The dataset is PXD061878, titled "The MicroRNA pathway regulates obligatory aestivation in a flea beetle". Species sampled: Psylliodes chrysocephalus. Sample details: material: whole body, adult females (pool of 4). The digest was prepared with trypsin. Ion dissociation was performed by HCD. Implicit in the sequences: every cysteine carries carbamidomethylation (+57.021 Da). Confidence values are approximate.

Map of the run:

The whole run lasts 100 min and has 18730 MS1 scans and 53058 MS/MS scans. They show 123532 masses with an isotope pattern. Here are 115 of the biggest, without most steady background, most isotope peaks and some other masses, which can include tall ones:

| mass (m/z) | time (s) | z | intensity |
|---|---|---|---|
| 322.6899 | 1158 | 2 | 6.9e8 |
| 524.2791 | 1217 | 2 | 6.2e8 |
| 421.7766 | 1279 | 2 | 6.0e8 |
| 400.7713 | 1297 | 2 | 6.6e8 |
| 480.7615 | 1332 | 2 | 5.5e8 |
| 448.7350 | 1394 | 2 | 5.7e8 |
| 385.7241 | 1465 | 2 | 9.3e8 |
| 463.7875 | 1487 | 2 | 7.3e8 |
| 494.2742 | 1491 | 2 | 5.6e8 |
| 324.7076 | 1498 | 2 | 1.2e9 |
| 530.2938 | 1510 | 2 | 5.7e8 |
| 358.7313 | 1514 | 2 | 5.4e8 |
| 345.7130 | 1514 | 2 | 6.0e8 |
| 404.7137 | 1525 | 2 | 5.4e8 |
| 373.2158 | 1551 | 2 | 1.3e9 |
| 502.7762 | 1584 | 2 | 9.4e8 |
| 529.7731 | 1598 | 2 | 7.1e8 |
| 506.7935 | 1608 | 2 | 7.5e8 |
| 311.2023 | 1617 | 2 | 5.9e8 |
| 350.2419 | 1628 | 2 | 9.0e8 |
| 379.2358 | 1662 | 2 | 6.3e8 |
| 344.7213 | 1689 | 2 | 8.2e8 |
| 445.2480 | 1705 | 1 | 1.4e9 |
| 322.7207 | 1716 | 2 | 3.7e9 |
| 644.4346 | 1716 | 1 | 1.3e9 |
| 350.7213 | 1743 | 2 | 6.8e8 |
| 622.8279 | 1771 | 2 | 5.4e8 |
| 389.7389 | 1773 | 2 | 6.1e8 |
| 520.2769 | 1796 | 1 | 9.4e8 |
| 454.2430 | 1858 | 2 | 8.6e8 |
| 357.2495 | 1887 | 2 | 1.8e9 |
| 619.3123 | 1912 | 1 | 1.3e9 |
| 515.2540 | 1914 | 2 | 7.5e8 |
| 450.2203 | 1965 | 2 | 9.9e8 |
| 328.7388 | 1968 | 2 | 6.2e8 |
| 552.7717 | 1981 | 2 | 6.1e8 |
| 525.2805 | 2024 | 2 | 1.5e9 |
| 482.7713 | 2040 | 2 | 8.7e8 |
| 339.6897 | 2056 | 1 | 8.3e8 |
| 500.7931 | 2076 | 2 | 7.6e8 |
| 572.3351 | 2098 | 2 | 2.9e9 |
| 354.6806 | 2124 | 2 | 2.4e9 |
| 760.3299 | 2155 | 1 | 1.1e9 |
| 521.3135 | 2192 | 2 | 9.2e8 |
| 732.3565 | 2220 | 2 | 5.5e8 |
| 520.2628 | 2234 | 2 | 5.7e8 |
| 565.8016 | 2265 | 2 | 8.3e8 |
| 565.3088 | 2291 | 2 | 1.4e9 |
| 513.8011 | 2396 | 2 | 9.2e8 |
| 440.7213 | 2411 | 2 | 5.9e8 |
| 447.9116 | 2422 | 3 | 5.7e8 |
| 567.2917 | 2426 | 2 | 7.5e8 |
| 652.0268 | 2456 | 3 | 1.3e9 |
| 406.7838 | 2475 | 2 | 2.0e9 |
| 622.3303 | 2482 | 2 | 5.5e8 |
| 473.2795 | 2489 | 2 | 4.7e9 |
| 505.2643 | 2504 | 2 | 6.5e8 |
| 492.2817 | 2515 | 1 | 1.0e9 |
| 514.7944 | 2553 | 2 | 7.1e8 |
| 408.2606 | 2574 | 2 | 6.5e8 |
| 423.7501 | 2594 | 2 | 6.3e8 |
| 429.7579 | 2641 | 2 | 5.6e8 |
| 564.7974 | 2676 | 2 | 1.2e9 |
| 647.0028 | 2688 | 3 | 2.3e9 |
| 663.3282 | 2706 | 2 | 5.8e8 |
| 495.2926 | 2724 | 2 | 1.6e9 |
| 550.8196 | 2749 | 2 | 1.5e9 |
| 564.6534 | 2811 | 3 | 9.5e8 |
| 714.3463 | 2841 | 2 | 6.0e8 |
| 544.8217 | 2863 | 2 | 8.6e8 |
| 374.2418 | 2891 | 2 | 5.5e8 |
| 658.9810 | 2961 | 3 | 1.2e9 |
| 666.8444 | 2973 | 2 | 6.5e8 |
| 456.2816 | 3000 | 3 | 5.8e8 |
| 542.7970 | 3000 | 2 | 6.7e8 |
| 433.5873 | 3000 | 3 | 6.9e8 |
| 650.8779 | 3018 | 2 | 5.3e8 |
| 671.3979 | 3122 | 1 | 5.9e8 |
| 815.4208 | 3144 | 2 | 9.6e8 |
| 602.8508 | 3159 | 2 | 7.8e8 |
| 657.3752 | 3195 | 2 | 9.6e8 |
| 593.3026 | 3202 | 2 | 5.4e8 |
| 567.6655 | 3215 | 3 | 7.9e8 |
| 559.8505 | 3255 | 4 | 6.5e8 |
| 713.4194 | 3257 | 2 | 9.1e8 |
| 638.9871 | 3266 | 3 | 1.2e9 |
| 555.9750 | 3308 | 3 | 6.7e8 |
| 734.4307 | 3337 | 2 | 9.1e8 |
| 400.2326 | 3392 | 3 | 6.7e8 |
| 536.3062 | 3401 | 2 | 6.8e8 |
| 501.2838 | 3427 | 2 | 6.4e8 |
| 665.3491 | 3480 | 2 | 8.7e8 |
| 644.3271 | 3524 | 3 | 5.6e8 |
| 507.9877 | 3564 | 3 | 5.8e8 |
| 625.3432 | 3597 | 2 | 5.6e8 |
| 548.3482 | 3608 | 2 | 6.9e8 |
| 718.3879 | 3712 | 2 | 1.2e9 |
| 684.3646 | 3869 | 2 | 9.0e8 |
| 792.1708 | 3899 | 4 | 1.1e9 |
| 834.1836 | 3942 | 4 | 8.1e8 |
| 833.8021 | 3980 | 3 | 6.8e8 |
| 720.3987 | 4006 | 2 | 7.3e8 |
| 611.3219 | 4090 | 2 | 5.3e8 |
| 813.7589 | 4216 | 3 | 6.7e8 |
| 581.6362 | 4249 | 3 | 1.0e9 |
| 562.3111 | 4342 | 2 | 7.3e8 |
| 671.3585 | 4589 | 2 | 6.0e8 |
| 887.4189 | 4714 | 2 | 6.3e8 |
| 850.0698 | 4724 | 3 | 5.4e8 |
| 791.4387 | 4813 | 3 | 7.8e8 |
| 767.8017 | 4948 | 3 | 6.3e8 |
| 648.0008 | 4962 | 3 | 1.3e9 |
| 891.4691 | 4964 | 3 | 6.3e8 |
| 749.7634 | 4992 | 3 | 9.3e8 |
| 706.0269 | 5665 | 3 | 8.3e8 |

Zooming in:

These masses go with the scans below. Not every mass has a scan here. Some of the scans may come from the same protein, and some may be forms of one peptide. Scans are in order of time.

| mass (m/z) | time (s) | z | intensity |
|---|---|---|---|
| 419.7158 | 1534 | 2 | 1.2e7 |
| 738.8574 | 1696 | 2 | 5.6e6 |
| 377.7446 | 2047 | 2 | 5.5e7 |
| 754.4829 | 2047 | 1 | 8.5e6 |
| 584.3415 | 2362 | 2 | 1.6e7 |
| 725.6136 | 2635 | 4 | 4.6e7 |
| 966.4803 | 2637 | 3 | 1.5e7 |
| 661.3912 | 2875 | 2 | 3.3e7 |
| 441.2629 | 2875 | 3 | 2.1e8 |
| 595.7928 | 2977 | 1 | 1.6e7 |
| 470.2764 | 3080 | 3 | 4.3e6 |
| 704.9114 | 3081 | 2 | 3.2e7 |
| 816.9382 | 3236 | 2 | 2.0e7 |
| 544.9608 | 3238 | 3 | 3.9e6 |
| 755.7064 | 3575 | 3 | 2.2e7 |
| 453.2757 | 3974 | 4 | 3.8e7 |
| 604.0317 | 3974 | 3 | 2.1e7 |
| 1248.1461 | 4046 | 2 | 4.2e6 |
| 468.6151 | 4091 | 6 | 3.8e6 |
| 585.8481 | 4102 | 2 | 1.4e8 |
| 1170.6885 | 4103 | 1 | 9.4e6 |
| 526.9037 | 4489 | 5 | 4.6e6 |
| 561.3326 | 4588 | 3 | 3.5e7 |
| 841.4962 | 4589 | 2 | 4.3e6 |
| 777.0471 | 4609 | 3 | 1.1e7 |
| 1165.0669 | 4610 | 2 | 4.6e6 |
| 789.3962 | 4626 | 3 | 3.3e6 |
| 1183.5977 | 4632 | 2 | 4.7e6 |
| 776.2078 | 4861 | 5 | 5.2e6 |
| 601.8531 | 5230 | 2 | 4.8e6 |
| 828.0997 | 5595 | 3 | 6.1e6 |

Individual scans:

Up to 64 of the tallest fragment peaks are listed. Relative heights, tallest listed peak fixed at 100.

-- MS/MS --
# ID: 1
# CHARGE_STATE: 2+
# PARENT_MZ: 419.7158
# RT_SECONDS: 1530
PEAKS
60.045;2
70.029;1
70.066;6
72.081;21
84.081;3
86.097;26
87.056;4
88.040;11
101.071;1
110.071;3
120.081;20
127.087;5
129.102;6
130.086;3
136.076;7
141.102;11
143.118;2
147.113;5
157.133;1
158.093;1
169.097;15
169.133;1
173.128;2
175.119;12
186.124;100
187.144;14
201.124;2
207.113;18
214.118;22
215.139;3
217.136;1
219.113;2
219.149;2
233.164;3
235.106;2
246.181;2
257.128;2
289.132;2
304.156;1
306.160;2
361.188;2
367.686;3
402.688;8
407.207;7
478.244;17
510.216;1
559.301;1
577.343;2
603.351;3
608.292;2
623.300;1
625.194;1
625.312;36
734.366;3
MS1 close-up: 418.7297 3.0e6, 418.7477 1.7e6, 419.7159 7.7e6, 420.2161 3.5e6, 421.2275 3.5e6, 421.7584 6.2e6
Proposed peptide: NVFATMR
Posterior probability: 99%
Fragment matches:
175.119	y1+
306.160	y2+
407.207	y3+
478.244	y4+
625.312	y5+
214.118	b2+
361.188	b3+
158.093	y1-NH3+
289.132	y2-NH3+
608.292	y5-NH3+
304.156	y5-H2O++
87.056	a1+
186.124	a2+
219.113	internal FA
72.081	Imm-V
120.081	Imm-F

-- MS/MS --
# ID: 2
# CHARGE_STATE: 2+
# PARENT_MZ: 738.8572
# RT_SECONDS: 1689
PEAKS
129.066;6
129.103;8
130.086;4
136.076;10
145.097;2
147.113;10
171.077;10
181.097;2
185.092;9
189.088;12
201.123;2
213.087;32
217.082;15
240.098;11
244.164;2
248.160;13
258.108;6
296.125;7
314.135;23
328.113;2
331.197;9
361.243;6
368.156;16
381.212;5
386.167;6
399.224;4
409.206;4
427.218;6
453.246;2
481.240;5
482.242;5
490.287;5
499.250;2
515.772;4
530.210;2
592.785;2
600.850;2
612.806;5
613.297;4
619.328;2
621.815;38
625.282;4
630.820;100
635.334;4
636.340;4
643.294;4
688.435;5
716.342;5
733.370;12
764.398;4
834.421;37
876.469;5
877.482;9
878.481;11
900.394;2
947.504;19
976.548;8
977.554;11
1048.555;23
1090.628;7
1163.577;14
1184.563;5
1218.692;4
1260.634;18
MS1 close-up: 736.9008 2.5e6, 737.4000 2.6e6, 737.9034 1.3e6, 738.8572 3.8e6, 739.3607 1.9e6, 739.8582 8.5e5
Proposed peptide: TDPDTLTNEEITK
Posterior probability: 99%
Fragment matches:
147.113	y1+
248.160	y2+
361.243	y3+
490.287	y4+
619.328	y5+
733.370	y6+
834.421	y7+
947.504	y8+
1048.555	y9+
1163.577	y10+
1260.634	y11+
630.820	y11++
217.082	b2+
314.135	b3+
530.210	b5+
643.294	b6+
129.103	y1-H2O+
130.086	y1-NH3+
716.342	y6-NH3+
515.772	y9-H2O++
621.815	y11-H2O++
296.125	b3-H2O+
625.282	b6-H2O+
189.088	a2+
185.092	internal DP-CO
213.087	internal DP
328.113	internal DPD
427.218	internal PDTL

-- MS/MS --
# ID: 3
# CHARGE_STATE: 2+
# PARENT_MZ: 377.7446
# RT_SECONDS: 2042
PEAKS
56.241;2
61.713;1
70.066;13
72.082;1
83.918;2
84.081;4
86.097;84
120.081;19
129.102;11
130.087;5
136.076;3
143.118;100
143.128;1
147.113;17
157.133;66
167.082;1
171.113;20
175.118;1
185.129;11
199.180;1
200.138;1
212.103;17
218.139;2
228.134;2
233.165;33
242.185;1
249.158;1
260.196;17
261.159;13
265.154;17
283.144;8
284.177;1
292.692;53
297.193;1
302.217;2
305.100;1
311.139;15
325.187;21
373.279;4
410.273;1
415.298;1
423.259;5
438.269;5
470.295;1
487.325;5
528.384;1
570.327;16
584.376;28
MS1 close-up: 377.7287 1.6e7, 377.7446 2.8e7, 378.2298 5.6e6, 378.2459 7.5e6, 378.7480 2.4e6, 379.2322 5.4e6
Proposed peptide: GLPNILK
Posterior probability: 85%
Fragment matches:
147.113	y1+
260.196	y2+
373.279	y3+
487.325	y4+
584.376	y5+
292.692	y5++
171.113	b2+
129.102	y1-H2O+
130.087	y1-NH3+
242.185	y2-H2O+
470.295	y4-NH3+
284.177	y5-NH3++
143.118	a2+
200.138	internal NI-CO
212.103	internal PN
228.134	internal NI
325.187	internal LPN
438.269	internal LPNI
70.066	Imm-P
84.081	Imm-K-NH3
86.097	Imm-L/I

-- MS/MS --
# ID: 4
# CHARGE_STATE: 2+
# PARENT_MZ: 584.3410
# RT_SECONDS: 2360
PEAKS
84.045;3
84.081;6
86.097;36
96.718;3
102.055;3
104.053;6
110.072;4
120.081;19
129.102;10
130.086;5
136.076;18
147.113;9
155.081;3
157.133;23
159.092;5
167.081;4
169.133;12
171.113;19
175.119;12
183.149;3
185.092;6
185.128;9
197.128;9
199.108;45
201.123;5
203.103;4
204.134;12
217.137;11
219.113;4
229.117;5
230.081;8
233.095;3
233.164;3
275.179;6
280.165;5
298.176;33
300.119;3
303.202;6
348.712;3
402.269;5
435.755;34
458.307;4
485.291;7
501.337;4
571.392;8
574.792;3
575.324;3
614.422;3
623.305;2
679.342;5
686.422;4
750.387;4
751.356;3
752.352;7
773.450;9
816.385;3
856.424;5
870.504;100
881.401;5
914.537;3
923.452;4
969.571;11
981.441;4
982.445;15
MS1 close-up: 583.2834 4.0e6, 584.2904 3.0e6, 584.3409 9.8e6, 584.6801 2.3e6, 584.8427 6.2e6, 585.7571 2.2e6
Proposed peptide: TPVPSDIVIAR
Posterior probability: 99%
Fragment matches:
175.119	y1+
458.307	y4+
571.392	y5+
686.422	y6+
773.450	y7+
870.504	y8+
435.755	y8++
969.571	y9+
485.291	y9++
199.108	b2+
298.176	b3+
280.165	b3-H2O+
171.113	a2+
157.133	internal IA-CO
167.081	internal PS-H2O
169.133	internal PV-CO
185.092	internal PS
185.128	internal IA
197.128	internal PV
201.123	internal DI-CO
229.117	internal DI
300.119	internal PSD
86.097	Imm-L/I

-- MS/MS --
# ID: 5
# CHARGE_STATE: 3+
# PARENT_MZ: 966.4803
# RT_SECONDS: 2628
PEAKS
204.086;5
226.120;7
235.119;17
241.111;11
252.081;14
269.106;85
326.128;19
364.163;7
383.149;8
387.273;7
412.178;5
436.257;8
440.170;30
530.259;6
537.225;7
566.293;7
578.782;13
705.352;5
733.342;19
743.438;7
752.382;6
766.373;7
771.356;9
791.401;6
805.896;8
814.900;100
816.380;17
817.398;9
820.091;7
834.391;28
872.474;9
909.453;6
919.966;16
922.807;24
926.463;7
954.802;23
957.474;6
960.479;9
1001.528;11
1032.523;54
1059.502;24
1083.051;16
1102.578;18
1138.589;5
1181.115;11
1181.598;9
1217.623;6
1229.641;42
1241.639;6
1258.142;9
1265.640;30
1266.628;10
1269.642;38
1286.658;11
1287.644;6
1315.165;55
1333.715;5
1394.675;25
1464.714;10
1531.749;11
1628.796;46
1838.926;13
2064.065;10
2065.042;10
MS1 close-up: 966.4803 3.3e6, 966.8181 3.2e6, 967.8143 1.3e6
Proposed peptide: MHGGGPPVTPGAPIPHEYTEENIELVR
Posterior probability: 99%
Fragment matches:
387.273	y3+
743.438	y6+
872.474	y7+
1001.528	y8+
1102.578	y9+
1265.640	y10+
1394.675	y11+
1531.749	y12+
766.373	y12++
1628.796	y13+
814.900	y13++
1838.926	y15+
919.966	y15++
2064.065	y18+
1032.523	y18++
1083.051	y19++
1181.115	y21++
1229.641	y22++
1258.142	y23++
1286.658	y24++
1315.165	y25++
269.106	b2+
326.128	b3+
383.149	b4+
440.170	b5+
537.225	b6+
733.342	b8+
834.391	b9+
1059.502	b12+
530.259	b12++
578.782	b13++
1269.642	b14+
752.382	b16++
805.896	y13-H2O++
816.380	b9-H2O+
241.111	a2+
412.178	a5+
705.352	a8+
1241.639	a14+
960.479	parent-H2O+++
226.120	internal PGA
235.119	internal PH
364.163	internal PHE
436.257	internal PGAPI

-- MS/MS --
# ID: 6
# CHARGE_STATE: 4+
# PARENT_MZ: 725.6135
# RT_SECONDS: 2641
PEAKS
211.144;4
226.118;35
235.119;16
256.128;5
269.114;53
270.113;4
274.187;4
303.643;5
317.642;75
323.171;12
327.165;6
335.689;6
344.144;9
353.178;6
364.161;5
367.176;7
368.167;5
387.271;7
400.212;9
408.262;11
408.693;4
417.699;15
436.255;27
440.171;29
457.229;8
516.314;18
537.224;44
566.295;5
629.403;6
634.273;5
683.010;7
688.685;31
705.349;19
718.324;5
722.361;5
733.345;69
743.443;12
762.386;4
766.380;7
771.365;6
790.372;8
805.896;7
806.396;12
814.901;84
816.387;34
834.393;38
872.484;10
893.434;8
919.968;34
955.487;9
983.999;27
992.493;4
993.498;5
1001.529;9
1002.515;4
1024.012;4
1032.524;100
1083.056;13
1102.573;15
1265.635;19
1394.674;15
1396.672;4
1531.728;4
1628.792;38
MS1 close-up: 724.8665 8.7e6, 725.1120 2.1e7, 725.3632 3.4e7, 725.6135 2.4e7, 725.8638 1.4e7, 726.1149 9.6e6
Proposed peptide: MHGGGPPVTPGAPIPHEYTEENIELVR isolated at M+2
Posterior probability: 99%
Fragment matches:
274.187	y2+
387.271	y3+
516.314	y4+
629.403	y5+
743.443	y6+
872.484	y7+
1001.529	y8+
1102.573	y9+
1265.635	y10+
1394.674	y11+
1531.728	y12+
766.380	y12++
1628.792	y13+
814.901	y13++
919.968	y15++
955.487	y16++
983.999	y17++
1032.524	y18++
688.685	y18+++
1083.056	y19++
722.361	y19+++
440.171	b5+
537.224	b6+
269.114	b6++
634.273	b7+
317.642	b7++
733.345	b8+
367.176	b8++
834.393	b9+
417.699	b9++
805.896	y13-H2O++
1024.012	y18-NH3++
816.387	b9-H2O+
408.693	b9-H2O++
705.349	a8+
806.396	a9+
211.144	internal PI
226.118	internal PGA
235.119	internal PH
256.128	internal TPG
323.171	internal PGAP
327.165	internal TPGA
364.161	internal PHE
436.255	internal PGAPI

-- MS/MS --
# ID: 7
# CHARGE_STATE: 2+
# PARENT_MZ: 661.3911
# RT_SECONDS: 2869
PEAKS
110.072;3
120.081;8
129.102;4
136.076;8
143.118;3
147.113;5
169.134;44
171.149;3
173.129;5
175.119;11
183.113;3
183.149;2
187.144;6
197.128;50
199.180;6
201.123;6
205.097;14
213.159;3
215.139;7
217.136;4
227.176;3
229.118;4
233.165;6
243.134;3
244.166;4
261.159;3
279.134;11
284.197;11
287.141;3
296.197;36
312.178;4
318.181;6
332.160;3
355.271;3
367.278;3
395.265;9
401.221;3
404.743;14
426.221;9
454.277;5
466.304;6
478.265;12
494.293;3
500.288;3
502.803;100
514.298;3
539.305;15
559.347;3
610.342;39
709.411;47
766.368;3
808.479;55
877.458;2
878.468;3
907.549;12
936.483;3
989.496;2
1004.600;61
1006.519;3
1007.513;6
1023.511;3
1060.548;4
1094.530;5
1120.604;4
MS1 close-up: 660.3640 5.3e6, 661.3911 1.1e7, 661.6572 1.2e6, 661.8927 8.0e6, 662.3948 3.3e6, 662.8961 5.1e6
Proposed peptide: FGIPVVVAINHR
Posterior probability: 99%
Fragment matches:
175.119	y1+
312.178	y2+
426.221	y3+
539.305	y4+
610.342	y5+
709.411	y6+
808.479	y7+
404.743	y7++
907.549	y8+
454.277	y8++
1004.600	y9+
502.803	y9++
559.347	y10++
205.097	b2+
318.181	b3+
514.298	b5+
494.293	y9-NH3++
169.134	internal PV-CO
197.128	internal PV
284.197	internal VAI
296.197	internal PVV
395.265	internal PVVV
466.304	internal PVVVA
110.072	Imm-H
120.081	Imm-F

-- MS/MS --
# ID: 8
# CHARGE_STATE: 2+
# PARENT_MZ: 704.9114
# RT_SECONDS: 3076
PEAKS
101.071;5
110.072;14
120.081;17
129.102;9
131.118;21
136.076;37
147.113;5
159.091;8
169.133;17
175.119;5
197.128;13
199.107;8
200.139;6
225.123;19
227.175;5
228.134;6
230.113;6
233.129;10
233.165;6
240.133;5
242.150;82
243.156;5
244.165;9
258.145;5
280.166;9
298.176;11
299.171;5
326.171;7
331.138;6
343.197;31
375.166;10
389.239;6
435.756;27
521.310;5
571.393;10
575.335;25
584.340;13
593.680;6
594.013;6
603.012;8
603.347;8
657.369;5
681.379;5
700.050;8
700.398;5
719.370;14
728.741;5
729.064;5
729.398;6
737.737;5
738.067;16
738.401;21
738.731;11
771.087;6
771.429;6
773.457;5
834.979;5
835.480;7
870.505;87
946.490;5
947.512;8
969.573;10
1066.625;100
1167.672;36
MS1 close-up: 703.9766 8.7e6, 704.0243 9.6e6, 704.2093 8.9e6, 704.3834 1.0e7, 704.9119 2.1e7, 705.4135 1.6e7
Against scan 4, the neutral mass is about 241.14 Da heavier. Recurring here: that scan's y1+, y5+, y7+, y8+, y8++ and y9+.
Proposed peptide: LQTPVPSDIVIAR
Posterior probability: 99%
Fragment matches:
175.119	y1+
571.393	y5+
773.457	y7+
870.505	y8+
435.756	y8++
969.573	y9+
1066.625	y10+
1167.672	y11+
584.340	y11++
242.150	b2+
343.197	b3+
575.335	y11-H2O++
225.123	b2-NH3+
326.171	b3-NH3+
521.310	b5-H2O+
169.133	internal PV-CO
197.128	internal PV
199.107	internal TP
230.113	internal QT
280.166	internal TPV-H2O
298.176	internal TPV
101.071	Imm-Q

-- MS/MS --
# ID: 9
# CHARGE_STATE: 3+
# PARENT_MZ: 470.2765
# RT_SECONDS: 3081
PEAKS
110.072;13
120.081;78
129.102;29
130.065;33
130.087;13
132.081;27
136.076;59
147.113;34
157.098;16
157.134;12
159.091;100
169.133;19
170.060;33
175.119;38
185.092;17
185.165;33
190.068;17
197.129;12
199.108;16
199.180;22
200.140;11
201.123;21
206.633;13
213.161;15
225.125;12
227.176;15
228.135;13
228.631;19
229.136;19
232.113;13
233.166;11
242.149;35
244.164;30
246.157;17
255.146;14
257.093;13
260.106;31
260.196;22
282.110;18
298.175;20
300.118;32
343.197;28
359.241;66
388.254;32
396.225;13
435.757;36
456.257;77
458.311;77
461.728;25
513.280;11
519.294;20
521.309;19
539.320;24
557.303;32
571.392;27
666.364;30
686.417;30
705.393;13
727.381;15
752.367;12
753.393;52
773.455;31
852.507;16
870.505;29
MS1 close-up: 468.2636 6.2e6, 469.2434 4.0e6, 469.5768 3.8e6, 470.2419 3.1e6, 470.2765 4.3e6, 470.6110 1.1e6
The same neutral mass as scan 8, at another charge and at about the same time. Shared peaks include scan 8's b2+, b3+, y1+, y5+, y7+, y8+ and y8++.
Proposed peptide: LQTPVPSDIVIAR
Posterior probability: 99%
Fragment matches:
175.119	y1+
246.157	y2+
359.241	y3+
458.311	y4+
571.392	y5+
686.417	y6+
773.455	y7+
870.505	y8+
435.757	y8++
242.149	b2+
343.197	b3+
539.320	b5+
852.507	y8-H2O+
225.125	b2-NH3+
521.309	b5-H2O+
705.393	b7-H2O+
282.110	internal PSD-H2O
298.175	internal TPV
300.118	internal PSD

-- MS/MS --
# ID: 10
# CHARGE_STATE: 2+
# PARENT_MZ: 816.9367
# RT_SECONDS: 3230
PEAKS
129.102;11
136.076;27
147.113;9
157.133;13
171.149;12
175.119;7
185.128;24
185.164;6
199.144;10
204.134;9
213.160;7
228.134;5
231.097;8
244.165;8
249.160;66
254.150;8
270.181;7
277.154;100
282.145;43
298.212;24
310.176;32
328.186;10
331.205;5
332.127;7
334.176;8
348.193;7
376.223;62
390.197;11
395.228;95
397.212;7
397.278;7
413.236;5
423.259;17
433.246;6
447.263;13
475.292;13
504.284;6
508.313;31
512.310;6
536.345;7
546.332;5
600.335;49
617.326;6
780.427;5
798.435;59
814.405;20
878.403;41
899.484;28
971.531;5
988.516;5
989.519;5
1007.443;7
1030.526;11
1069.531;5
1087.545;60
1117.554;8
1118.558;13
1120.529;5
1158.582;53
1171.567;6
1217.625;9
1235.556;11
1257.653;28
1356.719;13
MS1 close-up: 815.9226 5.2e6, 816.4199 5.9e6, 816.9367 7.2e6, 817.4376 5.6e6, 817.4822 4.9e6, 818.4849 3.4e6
Proposed peptide: YIVVAGMTPTPLGEGK
Posterior probability: 99%
Fragment matches:
147.113	y1+
204.134	y2+
390.197	y4+
600.335	y6+
798.435	y8+
899.484	y9+
1030.526	y10+
1087.545	y11+
1158.582	y12+
1257.653	y13+
1356.719	y14+
277.154	b2+
376.223	b3+
475.292	b4+
546.332	b5+
129.102	y1-H2O+
780.427	y8-H2O+
1069.531	y11-H2O+
249.160	a2+
171.149	internal VV-CO
185.164	internal IV-CO
199.144	internal VV
213.160	internal IV
228.134	internal VAG
270.181	internal VVA
136.076	Imm-Y

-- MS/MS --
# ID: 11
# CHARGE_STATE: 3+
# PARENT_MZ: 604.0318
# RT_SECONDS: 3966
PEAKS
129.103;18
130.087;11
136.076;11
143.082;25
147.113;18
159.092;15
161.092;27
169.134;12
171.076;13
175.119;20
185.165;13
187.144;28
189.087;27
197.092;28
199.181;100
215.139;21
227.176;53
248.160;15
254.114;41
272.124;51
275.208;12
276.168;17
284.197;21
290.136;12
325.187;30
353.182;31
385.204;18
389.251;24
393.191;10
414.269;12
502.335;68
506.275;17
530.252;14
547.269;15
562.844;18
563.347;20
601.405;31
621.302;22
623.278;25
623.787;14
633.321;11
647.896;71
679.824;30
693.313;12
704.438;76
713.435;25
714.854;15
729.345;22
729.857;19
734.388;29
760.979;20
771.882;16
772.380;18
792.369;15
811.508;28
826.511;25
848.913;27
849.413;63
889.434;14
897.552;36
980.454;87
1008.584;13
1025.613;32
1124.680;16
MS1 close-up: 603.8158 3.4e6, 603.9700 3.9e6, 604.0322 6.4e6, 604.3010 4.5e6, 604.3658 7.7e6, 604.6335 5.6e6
Proposed peptide: STTLLGLVQALSTHLKK
Posterior probability: 99%
Fragment matches:
147.113	y1+
275.208	y2+
713.435	y6+
826.511	y7+
897.552	y8+
1025.613	y9+
1124.680	y10+
562.844	y10++
647.896	y12++
704.438	y13++
760.979	y14++
811.508	y15++
189.087	b2+
290.136	b3+
129.103	y1-H2O+
130.087	y1-NH3+
1008.584	y9-NH3+
171.076	b2-H2O+
272.124	b3-H2O+
161.092	a2+
284.197	internal LLG
563.347	y10++ M+1

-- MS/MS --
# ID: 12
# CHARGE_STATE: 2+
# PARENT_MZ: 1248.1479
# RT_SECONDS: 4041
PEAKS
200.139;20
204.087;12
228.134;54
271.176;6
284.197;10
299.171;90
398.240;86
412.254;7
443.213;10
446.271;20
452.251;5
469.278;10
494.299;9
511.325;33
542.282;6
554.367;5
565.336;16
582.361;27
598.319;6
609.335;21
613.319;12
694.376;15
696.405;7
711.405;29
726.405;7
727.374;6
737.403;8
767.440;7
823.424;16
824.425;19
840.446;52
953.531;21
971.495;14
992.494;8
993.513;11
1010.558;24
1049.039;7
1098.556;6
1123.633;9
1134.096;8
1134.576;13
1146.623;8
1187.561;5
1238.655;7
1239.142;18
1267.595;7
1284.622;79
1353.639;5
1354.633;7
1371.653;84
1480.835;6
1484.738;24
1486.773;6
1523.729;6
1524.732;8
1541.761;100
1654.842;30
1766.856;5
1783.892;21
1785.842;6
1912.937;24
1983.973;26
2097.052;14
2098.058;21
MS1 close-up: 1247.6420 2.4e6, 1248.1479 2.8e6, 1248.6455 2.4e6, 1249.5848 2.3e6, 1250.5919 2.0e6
Proposed peptide: NIAVLAEEIGLSPSEFSQYGNKK isolated at M+1
Posterior probability: 99%
Fragment matches:
446.271	y4+
609.335	y5+
824.425	y7+
971.495	y8+
1187.561	y10+
1284.622	y11+
1371.653	y12+
1484.738	y13+
1541.761	y14+
1654.842	y15+
1783.892	y16+
1912.937	y17+
1983.973	y18+
992.494	y18++
2097.052	y19+
1098.556	y20++
228.134	b2+
299.171	b3+
398.240	b4+
511.325	b5+
582.361	b6+
711.405	b7+
840.446	b8+
953.531	b9+
1010.558	b10+
1123.633	b11+
1267.595	y11-NH3+
1353.639	y12-H2O+
1354.633	y12-NH3+
1524.732	y14-NH3+
1766.856	y16-NH3+
494.299	b5-NH3+
565.336	b6-NH3+
694.376	b7-NH3+
823.424	b8-NH3+
200.139	a2+
271.176	a3+
554.367	a6+
1239.142	parent-NH3++
284.197	internal IAV
443.213	internal LAEE
2098.058	y19+ M+1

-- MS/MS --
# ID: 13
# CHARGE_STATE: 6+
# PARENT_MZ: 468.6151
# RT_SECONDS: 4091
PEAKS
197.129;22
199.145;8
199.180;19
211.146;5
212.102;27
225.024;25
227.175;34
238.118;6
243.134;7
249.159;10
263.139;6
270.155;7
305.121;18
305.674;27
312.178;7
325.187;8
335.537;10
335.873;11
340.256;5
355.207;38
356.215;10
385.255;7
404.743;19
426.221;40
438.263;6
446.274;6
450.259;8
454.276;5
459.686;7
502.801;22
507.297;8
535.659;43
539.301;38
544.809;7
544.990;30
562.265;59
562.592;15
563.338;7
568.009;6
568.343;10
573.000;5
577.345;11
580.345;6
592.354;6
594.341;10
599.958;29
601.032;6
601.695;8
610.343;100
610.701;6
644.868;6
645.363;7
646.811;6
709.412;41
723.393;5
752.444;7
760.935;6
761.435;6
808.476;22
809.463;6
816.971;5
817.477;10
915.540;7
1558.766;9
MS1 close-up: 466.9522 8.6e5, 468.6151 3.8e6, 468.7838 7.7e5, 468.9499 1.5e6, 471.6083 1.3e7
Against scan 7, the neutral mass is about 1484.88 Da heavier. Recurring here: scan 7's y3+, y4+, y5+, y6+, y7+, y7++, y8++ and y9++.
Proposed peptide: GLPNILKHISNAVKFGIPVVVAINHR
Posterior probability: 90%
Fragment matches:
312.178	y2+
426.221	y3+
539.301	y4+
270.155	y4++
610.343	y5+
305.674	y5++
709.412	y6+
355.207	y6++
808.476	y7+
404.743	y7++
454.276	y8++
502.801	y9++
335.537	y9+++
594.341	b11++
816.971	b15++
544.990	b15+++
601.695	b17+++
197.129	internal PV
199.145	internal VV
199.180	internal IL-CO
212.102	internal PN
227.175	internal IL
325.187	internal LPN
446.274	internal AVKF
335.873	y9+++ M+1
817.477	b15++ M+1

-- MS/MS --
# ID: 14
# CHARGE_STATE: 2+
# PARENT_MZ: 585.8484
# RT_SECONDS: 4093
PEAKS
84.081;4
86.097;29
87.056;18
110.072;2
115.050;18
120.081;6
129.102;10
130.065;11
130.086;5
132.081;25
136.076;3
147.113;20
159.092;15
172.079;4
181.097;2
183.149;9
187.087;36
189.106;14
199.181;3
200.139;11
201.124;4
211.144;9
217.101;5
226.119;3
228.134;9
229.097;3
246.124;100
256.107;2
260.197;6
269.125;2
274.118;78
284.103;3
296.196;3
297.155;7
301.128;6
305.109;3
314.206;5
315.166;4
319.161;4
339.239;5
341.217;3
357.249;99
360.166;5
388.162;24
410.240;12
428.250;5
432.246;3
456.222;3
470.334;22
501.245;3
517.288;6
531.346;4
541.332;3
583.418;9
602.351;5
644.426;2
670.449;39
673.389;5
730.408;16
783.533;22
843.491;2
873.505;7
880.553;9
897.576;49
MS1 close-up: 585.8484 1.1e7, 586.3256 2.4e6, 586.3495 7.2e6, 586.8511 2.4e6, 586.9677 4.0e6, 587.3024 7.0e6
Proposed peptide: SWNLSILPLK
Posterior probability: 99%
Fragment matches:
147.113	y1+
260.197	y2+
357.249	y3+
470.334	y4+
583.418	y5+
670.449	y6+
783.533	y7+
897.576	y8+
274.118	b2+
388.162	b3+
501.245	b4+
129.102	y1-H2O+
130.086	y1-NH3+
339.239	y3-H2O+
880.553	y8-NH3+
256.107	b2-H2O+
246.124	a2+
360.166	a3+
183.149	internal LP-CO
200.139	internal NL-CO
201.124	internal LS
211.144	internal LP
228.134	internal NL
296.196	internal LSI-H2O
297.155	internal NLS-H2O
301.128	internal WN
314.206	internal LSI
315.166	internal NLS
428.250	internal NLSI
84.081	Imm-K-NH3
86.097	Imm-L/I
87.056	Imm-N
159.092	Imm-W

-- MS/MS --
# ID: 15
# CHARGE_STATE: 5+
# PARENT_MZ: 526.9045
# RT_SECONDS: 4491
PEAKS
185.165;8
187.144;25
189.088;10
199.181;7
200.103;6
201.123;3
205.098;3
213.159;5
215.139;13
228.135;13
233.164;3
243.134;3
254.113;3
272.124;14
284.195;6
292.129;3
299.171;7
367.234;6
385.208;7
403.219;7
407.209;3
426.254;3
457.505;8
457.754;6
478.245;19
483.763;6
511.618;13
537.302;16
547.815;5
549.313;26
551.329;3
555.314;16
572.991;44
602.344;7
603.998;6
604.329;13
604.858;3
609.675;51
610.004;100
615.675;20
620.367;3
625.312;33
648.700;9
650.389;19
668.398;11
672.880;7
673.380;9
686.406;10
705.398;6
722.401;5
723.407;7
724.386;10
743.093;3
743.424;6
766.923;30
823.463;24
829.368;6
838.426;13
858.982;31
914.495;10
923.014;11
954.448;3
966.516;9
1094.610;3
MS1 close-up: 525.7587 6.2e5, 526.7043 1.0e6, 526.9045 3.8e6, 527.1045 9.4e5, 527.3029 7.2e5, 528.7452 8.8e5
Proposed peptide: STTLLGLVQALSTHLKKNVFATMR isolated at M+1
Posterior probability: 99%
Fragment matches:
407.209	y3+
478.245	y4+
625.312	y5+
724.386	y6+
838.426	y7+
966.516	y8+
483.763	y8++
1094.610	y9+
547.815	y9++
672.880	y11++
723.407	y12++
766.923	y13++
511.618	y13+++
823.463	y14++
549.313	y14+++
858.982	y15++
572.991	y15+++
923.014	y16++
615.675	y16+++
648.700	y17+++
705.398	y19+++
743.093	y20+++
189.088	b2+
403.219	b4+
686.406	b7+
914.495	y16-NH3++
272.124	b3-H2O+
385.208	b4-H2O+
555.314	b6-H2O+
668.398	b7-H2O+
185.165	internal LV-CO
187.144	internal TL-CO
200.103	internal QA
201.123	internal LS
213.159	internal LV
215.139	internal TL
228.135	internal VQ
284.195	internal LLG
299.171	internal VQA
673.380	y11++ M+1
743.424	y20+++ M+1

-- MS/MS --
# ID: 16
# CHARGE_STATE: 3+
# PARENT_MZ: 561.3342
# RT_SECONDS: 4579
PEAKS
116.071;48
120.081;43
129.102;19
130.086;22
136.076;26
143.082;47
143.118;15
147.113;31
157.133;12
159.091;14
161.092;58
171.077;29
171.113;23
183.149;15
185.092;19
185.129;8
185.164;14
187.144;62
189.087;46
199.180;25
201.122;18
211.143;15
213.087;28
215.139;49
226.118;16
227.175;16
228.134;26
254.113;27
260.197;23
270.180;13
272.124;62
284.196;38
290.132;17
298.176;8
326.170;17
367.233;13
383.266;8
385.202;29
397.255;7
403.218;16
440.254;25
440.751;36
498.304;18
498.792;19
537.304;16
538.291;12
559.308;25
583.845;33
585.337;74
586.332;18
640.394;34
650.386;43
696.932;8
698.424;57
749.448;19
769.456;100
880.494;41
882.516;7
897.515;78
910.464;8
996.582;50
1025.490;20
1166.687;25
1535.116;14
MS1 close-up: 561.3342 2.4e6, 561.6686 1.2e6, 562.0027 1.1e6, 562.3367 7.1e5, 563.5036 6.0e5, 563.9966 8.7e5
Compared with scan 11, this peptide measures about 128.09 Da lighter. The peaks in common include scan 11's b2+, b3+ and y1+. Shifted by that mass: that scan's y6+ to 585.337 (y5+ here), y7+ to 698.424 (y6+ here), y8+ to 769.456 (y7+ here), y9+ to 897.515 (y8+ here), y10+ to 996.582 (y9+ here).
Proposed peptide: STTLLGLVQALSTHLK
Posterior probability: 99%
Fragment matches:
147.113	y1+
260.197	y2+
397.255	y3+
498.304	y4+
585.337	y5+
698.424	y6+
769.456	y7+
897.515	y8+
996.582	y9+
498.792	y9++
1166.687	y11+
583.845	y11++
640.394	y12++
696.932	y13++
189.087	b2+
290.132	b3+
403.218	b4+
129.102	y1-H2O+
130.086	y1-NH3+
880.494	y8-NH3+
440.254	y8-H2O++
440.751	y8-NH3++
171.077	b2-H2O+
272.124	b3-H2O+
161.092	a2+
143.118	internal LG-CO
157.133	internal AL-CO
171.113	internal LG
185.129	internal AL
187.144	internal TL-CO
199.180	internal LL-CO
201.122	internal LS
215.139	internal TL
227.175	internal LL
228.134	internal VQ
270.180	internal GLV
284.196	internal LLG
383.266	internal LGLV

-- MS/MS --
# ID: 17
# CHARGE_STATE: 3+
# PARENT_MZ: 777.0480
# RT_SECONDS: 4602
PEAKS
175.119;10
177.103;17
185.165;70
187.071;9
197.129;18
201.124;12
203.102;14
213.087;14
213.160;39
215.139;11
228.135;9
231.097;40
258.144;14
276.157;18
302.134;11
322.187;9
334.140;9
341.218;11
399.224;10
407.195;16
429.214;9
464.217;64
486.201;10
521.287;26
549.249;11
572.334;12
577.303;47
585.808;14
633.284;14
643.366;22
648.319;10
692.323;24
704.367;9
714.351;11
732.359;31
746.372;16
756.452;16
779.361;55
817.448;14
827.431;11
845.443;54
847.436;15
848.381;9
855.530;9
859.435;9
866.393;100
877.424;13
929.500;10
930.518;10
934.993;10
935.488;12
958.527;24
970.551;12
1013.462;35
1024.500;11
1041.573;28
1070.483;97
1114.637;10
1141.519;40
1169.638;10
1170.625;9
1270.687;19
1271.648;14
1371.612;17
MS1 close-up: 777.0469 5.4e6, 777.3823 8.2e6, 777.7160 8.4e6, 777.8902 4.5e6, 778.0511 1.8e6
Proposed peptide: LVGEEGFLITEAGFSSDIGMEK
Posterior probability: 99%
Fragment matches:
276.157	y2+
407.195	y3+
464.217	y4+
577.303	y5+
692.323	y6+
779.361	y7+
866.393	y8+
1013.462	y9+
1070.483	y10+
1141.519	y11+
1371.612	y13+
213.160	b2+
399.224	b4+
732.359	b7+
845.443	b8+
958.527	b9+
258.144	y2-H2O+
848.381	y8-H2O+
714.351	b7-H2O+
827.431	b8-H2O+
185.165	a2+
704.367	a7+
817.448	a8+
187.071	internal GE
197.129	internal IT-H2O
203.102	internal TE-CO
213.087	internal TE-H2O
215.139	internal IT
231.097	internal TE
302.134	internal TEA
334.140	internal EGF

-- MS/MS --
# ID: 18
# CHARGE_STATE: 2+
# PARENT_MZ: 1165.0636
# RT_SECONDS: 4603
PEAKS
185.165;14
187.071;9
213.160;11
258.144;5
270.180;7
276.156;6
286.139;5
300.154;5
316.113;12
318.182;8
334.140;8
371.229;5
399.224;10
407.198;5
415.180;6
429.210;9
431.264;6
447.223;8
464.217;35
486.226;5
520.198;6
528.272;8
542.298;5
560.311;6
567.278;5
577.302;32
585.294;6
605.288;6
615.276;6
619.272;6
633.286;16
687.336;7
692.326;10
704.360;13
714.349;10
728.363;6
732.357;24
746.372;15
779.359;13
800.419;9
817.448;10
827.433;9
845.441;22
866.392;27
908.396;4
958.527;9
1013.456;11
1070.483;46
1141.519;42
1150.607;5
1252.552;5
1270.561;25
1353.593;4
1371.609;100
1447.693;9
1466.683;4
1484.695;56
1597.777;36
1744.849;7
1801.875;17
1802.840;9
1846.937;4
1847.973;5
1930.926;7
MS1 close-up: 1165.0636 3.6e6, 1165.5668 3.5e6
The same neutral mass as scan 17, in a different charge state and at about the same time. The peaks in common include scan 17's y5+, y6+, y7+, y8+, y9+, y10+, y11+ and y13+.
Proposed peptide: LVGEEGFLITEAGFSSDIGMEK
Posterior probability: 99%
Fragment matches:
276.156	y2+
407.198	y3+
464.217	y4+
577.302	y5+
692.326	y6+
779.359	y7+
866.392	y8+
1013.456	y9+
1070.483	y10+
1141.519	y11+
1270.561	y12+
1371.609	y13+
1484.695	y14+
1597.777	y15+
1744.849	y16+
1801.875	y17+
1930.926	y18+
213.160	b2+
270.180	b3+
399.224	b4+
528.272	b5+
585.294	b6+
732.357	b7+
845.441	b8+
958.527	b9+
258.144	y2-H2O+
1252.552	y12-H2O+
1353.593	y13-H2O+
1466.683	y14-H2O+
567.278	b6-H2O+
714.349	b7-H2O+
827.433	b8-H2O+
185.165	a2+
371.229	a4+
704.360	a7+
817.448	a8+
187.071	internal GE
286.139	internal VGE
316.113	internal GEE
318.182	internal GFL
334.140	internal EGF
415.180	internal VGEE
431.264	internal GFLI
447.223	internal EGFL

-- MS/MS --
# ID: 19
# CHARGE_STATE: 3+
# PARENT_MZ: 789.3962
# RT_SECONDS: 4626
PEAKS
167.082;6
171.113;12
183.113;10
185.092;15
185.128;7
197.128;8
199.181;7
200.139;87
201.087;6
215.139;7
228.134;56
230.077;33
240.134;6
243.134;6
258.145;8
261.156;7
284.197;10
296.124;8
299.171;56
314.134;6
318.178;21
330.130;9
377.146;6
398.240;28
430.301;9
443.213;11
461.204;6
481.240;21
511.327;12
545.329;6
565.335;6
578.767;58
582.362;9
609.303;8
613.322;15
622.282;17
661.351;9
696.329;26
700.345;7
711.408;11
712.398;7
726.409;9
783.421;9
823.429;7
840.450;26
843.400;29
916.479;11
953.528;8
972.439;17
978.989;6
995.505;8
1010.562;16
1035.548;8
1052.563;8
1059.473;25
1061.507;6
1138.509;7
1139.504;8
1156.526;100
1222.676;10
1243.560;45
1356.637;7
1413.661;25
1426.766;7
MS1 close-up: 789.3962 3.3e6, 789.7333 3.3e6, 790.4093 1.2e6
Proposed peptide: NIAVLAEEIGLSPSEFSQYGNK
Posterior probability: 90%
Fragment matches:
261.156	y2+
318.178	y3+
481.240	y4+
609.303	y5+
696.329	y6+
843.400	y7+
972.439	y8+
1059.473	y9+
1156.526	y10+
578.767	y10++
1243.560	y11+
622.282	y11++
1356.637	y12+
1413.661	y13+
228.134	b2+
299.171	b3+
398.240	b4+
511.327	b5+
582.362	b6+
711.408	b7+
840.450	b8+
953.528	b9+
1010.562	b10+
1138.509	y10-H2O+
1139.504	y10-NH3+
1061.507	y20-NH3++
565.335	b6-NH3+
823.429	b8-NH3+
200.139	a2+
167.082	internal SP-H2O
171.113	internal AV
185.092	internal SP
185.128	internal IA
201.087	internal AE
215.139	internal EI-CO
240.134	internal GLS-H2O
243.134	internal EI
258.145	internal GLS
284.197	internal IAV
296.124	internal PSE-H2O
314.134	internal PSE
330.130	internal AEE
443.213	internal LAEE
461.204	internal PSEF

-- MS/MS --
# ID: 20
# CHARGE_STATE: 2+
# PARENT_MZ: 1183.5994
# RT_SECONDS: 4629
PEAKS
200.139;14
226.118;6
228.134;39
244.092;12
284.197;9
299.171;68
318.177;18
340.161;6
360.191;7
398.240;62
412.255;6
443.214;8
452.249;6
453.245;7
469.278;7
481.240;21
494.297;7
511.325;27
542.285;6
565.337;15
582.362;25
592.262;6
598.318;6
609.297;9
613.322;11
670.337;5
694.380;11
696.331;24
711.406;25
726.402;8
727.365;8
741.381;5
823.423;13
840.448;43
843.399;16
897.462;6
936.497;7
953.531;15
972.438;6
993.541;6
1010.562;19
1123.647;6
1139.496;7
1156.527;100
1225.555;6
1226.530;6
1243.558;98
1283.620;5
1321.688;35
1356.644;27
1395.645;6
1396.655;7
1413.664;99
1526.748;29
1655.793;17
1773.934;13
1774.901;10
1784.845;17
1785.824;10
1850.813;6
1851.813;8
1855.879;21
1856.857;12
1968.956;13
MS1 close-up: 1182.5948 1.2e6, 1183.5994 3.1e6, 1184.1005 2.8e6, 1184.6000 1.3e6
The same neutral mass as scan 19, at another charge and at about the same time. Recurring here: scan 19's y5+, y6+, y7+, y8+, y10+, y11+, y12+ and y13+.
Proposed peptide: NIAVLAEEIGLSPSEFSQYGNK
Posterior probability: 99%
Fragment matches:
318.177	y3+
481.240	y4+
609.297	y5+
696.331	y6+
843.399	y7+
972.438	y8+
1156.527	y10+
1243.558	y11+
1356.644	y12+
1413.664	y13+
1526.748	y14+
1655.793	y15+
1784.845	y16+
1855.879	y17+
1968.956	y18+
228.134	b2+
299.171	b3+
398.240	b4+
511.325	b5+
582.362	b6+
711.406	b7+
840.448	b8+
953.531	b9+
1139.496	y10-NH3+
1225.555	y11-H2O+
1226.530	y11-NH3+
1395.645	y13-H2O+
494.297	b5-NH3+
565.337	b6-NH3+
694.380	b7-NH3+
823.423	b8-NH3+
936.497	b9-NH3+
200.139	a2+
284.197	internal IAV
443.214	internal LAEE
1396.655	y13-H2O+ M+1

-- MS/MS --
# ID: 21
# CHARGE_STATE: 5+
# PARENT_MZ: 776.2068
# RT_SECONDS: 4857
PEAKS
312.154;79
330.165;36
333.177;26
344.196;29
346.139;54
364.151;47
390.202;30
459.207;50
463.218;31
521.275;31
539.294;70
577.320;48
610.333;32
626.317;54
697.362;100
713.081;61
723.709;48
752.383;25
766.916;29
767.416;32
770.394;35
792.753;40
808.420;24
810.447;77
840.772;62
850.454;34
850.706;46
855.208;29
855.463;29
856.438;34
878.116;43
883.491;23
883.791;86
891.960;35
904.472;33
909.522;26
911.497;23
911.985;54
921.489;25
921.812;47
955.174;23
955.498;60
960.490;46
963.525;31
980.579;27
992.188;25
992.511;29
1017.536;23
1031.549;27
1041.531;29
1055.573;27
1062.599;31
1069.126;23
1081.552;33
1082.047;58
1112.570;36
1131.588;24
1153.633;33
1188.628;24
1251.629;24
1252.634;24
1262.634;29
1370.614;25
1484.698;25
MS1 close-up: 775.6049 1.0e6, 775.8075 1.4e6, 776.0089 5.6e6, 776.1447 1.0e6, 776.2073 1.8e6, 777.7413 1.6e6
Proposed peptide: DTIEPTLLQTLEGSPVFLHAGPFANIAHGSNSIIADK isolated at M+3
Posterior probability: 85%
Fragment matches:
333.177	y3+
904.472	y9+
1041.531	y10+
521.275	y10++
856.438	y17++
891.960	y18++
960.490	y19++
1188.628	y23++
792.753	y23+++
840.772	y25+++
883.791	y26+++
921.489	y27+++
955.174	y28+++
330.165	b3+
459.207	b4+
770.394	b7+
883.491	b8+
1112.570	b10+
697.362	y14-NH3++
1081.552	y21-H2O++
1082.047	y21-NH3++
1131.588	y22-NH3++
1251.629	y25-H2O++
312.154	b3-H2O+
752.383	b7-H2O+
344.196	internal PVF

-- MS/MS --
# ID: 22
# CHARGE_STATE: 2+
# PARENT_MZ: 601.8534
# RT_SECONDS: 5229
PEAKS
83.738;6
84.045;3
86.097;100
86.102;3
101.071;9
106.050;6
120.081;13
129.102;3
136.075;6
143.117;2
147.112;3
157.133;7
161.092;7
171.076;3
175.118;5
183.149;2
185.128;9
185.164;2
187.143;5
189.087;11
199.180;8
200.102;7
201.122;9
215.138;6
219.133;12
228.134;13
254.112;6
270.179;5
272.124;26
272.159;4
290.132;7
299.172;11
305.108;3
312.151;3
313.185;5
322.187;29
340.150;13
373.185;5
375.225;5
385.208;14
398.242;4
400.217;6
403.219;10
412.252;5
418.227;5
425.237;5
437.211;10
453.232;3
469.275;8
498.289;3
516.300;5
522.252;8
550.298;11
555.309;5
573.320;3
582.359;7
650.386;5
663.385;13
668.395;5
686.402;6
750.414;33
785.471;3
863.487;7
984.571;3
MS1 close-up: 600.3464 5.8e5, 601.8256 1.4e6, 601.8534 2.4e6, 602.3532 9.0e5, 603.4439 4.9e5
Compared with scan 16, the neutral mass is about 479.29 Da lighter. Shared peaks include scan 16's b2+, b3+ and b4+. Shifted by that mass: scan 16's y5+ to 106.050 (y1+ here), y6+ to 219.133 (y2+ here), y8+ to 418.227 (y4+ here).
Proposed peptide: STTLLGLVQALS
Posterior probability: 99%
Fragment matches:
106.050	y1+
219.133	y2+
418.227	y4+
189.087	b2+
290.132	b3+
403.219	b4+
516.300	b5+
573.320	b6+
686.402	b7+
785.471	b8+
984.571	b10+
201.122	y2-H2O+
272.159	y3-H2O+
400.217	y4-H2O+
171.076	b2-H2O+
272.124	b3-H2O+
385.208	b4-H2O+
498.289	b5-H2O+
555.309	b6-H2O+
668.395	b7-H2O+
161.092	a2+
375.225	a4+
157.133	internal AL-CO
185.128	internal AL
187.143	internal TL-CO
200.102	internal QA
215.138	internal TL
228.134	internal VQ
270.179	internal GLV
299.172	internal VQA
313.185	internal QAL
412.252	internal LVQA
84.045	Imm-Q-NH3
86.097	Imm-L/I
101.071	Imm-Q

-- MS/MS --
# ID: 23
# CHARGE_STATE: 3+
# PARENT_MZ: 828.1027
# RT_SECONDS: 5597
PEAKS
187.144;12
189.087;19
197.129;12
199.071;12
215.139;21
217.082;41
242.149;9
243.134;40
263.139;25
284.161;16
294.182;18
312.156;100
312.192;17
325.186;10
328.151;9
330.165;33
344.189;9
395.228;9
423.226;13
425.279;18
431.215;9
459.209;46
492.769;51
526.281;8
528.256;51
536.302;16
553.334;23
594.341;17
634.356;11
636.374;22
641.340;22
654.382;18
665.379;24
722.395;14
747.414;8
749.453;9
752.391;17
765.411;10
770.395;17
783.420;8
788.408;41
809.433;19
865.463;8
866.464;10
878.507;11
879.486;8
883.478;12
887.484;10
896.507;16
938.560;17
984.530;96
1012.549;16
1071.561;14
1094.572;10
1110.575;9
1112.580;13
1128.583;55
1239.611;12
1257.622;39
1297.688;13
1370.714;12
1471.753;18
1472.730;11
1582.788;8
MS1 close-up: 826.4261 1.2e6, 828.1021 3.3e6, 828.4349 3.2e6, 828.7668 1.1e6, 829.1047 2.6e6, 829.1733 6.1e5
Proposed peptide: DTIEPTLLQTLEGSPVFLHAGPF
Posterior probability: 99%
Fragment matches:
263.139	y2+
528.256	y5+
641.340	y6+
788.408	y7+
887.484	y8+
984.530	y9+
492.769	y9++
1071.561	y10+
1128.583	y11+
1257.622	y12+
1370.714	y13+
1471.753	y14+
1012.549	y19++
217.082	b2+
330.165	b3+
459.209	b4+
770.395	b7+
883.478	b8+
1112.580	b10+
1110.575	b21++
1239.611	y12-H2O+
1582.788	y15-NH3+
199.071	b2-H2O+
312.156	b3-H2O+
865.463	b8-H2O+
1094.572	b10-H2O+
189.087	a2+
431.215	a4+
187.144	internal TI-CO
197.129	internal PV
215.139	internal TI
242.149	internal LQ
243.134	internal IE
284.161	internal SPV
294.182	internal PTL-H2O
312.192	internal PTL
328.151	internal EPT
425.279	internal PTLL
553.334	internal PTLLQ
594.341	internal PVFLH
654.382	internal PTLLQT
665.379	internal PVFLHA

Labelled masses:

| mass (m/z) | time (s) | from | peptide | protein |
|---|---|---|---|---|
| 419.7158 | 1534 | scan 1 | NVFATMR | C-1-tetrahydrofolate synthase, cytoplasmic (A0A9P0GLG2) |
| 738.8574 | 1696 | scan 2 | TDPDTLTNEEITK | C-1-tetrahydrofolate synthase, cytoplasmic (A0A9P0GLG2) |
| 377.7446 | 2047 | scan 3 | GLPNILK | C-1-tetrahydrofolate synthase, cytoplasmic (A0A9P0GLG2) |
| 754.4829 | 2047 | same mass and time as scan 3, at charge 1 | GLPNILK | C-1-tetrahydrofolate synthase, cytoplasmic (A0A9P0GLG2) |
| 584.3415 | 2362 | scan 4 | TPVPSDIVIAR | C-1-tetrahydrofolate synthase, cytoplasmic (A0A9P0GLG2) |
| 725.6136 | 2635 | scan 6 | MHGGGPPVTPGAPIPHEYTEENIELVR isolated at M+2 | C-1-tetrahydrofolate synthase, cytoplasmic (A0A9P0GLG2) |
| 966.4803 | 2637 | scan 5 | MHGGGPPVTPGAPIPHEYTEENIELVR | C-1-tetrahydrofolate synthase, cytoplasmic (A0A9P0GLG2) |
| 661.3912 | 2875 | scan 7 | FGIPVVVAINHR | C-1-tetrahydrofolate synthase, cytoplasmic (A0A9P0GLG2) |
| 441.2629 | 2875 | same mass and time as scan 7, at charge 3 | FGIPVVVAINHR | C-1-tetrahydrofolate synthase, cytoplasmic (A0A9P0GLG2) |
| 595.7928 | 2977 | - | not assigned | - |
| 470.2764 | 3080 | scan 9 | LQTPVPSDIVIAR | C-1-tetrahydrofolate synthase, cytoplasmic (A0A9P0GLG2) |
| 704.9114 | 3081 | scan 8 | LQTPVPSDIVIAR | C-1-tetrahydrofolate synthase, cytoplasmic (A0A9P0GLG2) |
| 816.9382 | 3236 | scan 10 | YIVVAGMTPTPLGEGK | C-1-tetrahydrofolate synthase, cytoplasmic (A0A9P0GLG2) |
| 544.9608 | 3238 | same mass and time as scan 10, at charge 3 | YIVVAGMTPTPLGEGK | C-1-tetrahydrofolate synthase, cytoplasmic (A0A9P0GLG2) |
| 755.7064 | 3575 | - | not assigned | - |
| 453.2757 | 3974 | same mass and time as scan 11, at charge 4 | STTLLGLVQALSTHLKK | C-1-tetrahydrofolate synthase, cytoplasmic (A0A9P0GLG2) |
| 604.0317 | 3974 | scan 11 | STTLLGLVQALSTHLKK | C-1-tetrahydrofolate synthase, cytoplasmic (A0A9P0GLG2) |
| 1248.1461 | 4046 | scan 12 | NIAVLAEEIGLSPSEFSQYGNKK isolated at M+1 | C-1-tetrahydrofolate synthase, cytoplasmic (A0A9P0GLG2) |
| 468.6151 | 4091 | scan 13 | GLPNILKHISNAVKFGIPVVVAINHR | C-1-tetrahydrofolate synthase, cytoplasmic (A0A9P0GLG2) |
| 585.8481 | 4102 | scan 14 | SWNLSILPLK | C-1-tetrahydrofolate synthase, cytoplasmic (A0A9P0GLG2) |
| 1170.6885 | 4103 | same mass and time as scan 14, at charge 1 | SWNLSILPLK | C-1-tetrahydrofolate synthase, cytoplasmic (A0A9P0GLG2) |
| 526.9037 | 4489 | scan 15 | STTLLGLVQALSTHLKKNVFATMR isolated at M+1 | C-1-tetrahydrofolate synthase, cytoplasmic (A0A9P0GLG2) |
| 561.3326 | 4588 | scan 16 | STTLLGLVQALSTHLK | C-1-tetrahydrofolate synthase, cytoplasmic (A0A9P0GLG2) |
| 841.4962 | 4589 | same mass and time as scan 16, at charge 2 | STTLLGLVQALSTHLK | C-1-tetrahydrofolate synthase, cytoplasmic (A0A9P0GLG2) |
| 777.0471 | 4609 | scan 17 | LVGEEGFLITEAGFSSDIGMEK | C-1-tetrahydrofolate synthase, cytoplasmic (A0A9P0GLG2) |
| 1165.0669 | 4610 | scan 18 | LVGEEGFLITEAGFSSDIGMEK | C-1-tetrahydrofolate synthase, cytoplasmic (A0A9P0GLG2) |
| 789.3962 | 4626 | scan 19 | NIAVLAEEIGLSPSEFSQYGNK | C-1-tetrahydrofolate synthase, cytoplasmic (A0A9P0GLG2) |
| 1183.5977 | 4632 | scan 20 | NIAVLAEEIGLSPSEFSQYGNK | C-1-tetrahydrofolate synthase, cytoplasmic (A0A9P0GLG2) |
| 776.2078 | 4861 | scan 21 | DTIEPTLLQTLEGSPVFLHAGPFANIAHGSNSIIADK isolated at M+3 | C-1-tetrahydrofolate synthase, cytoplasmic (A0A9P0GLG2) |
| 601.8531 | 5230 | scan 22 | STTLLGLVQALS | C-1-tetrahydrofolate synthase, cytoplasmic (A0A9P0GLG2) |
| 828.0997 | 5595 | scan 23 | DTIEPTLLQTLEGSPVFLHAGPF | C-1-tetrahydrofolate synthase, cytoplasmic (A0A9P0GLG2) |

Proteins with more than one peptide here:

- Scans 1, 2, 3, 4, 5, 6, 7, 8, 9, 10, 11, 12, 13, 14, 15, 16, 17, 18, 19, 20, 21, 22 and 23: 19 peptides of C-1-tetrahydrofolate synthase, cytoplasmic (PSYICH_LOCUS15104, A0A9P0GLG2). These scans cover residues 332-354, 360-382, 401-440, 535-547, 647-683, 688-709, 736-762 and 764-789 of its 965 residues.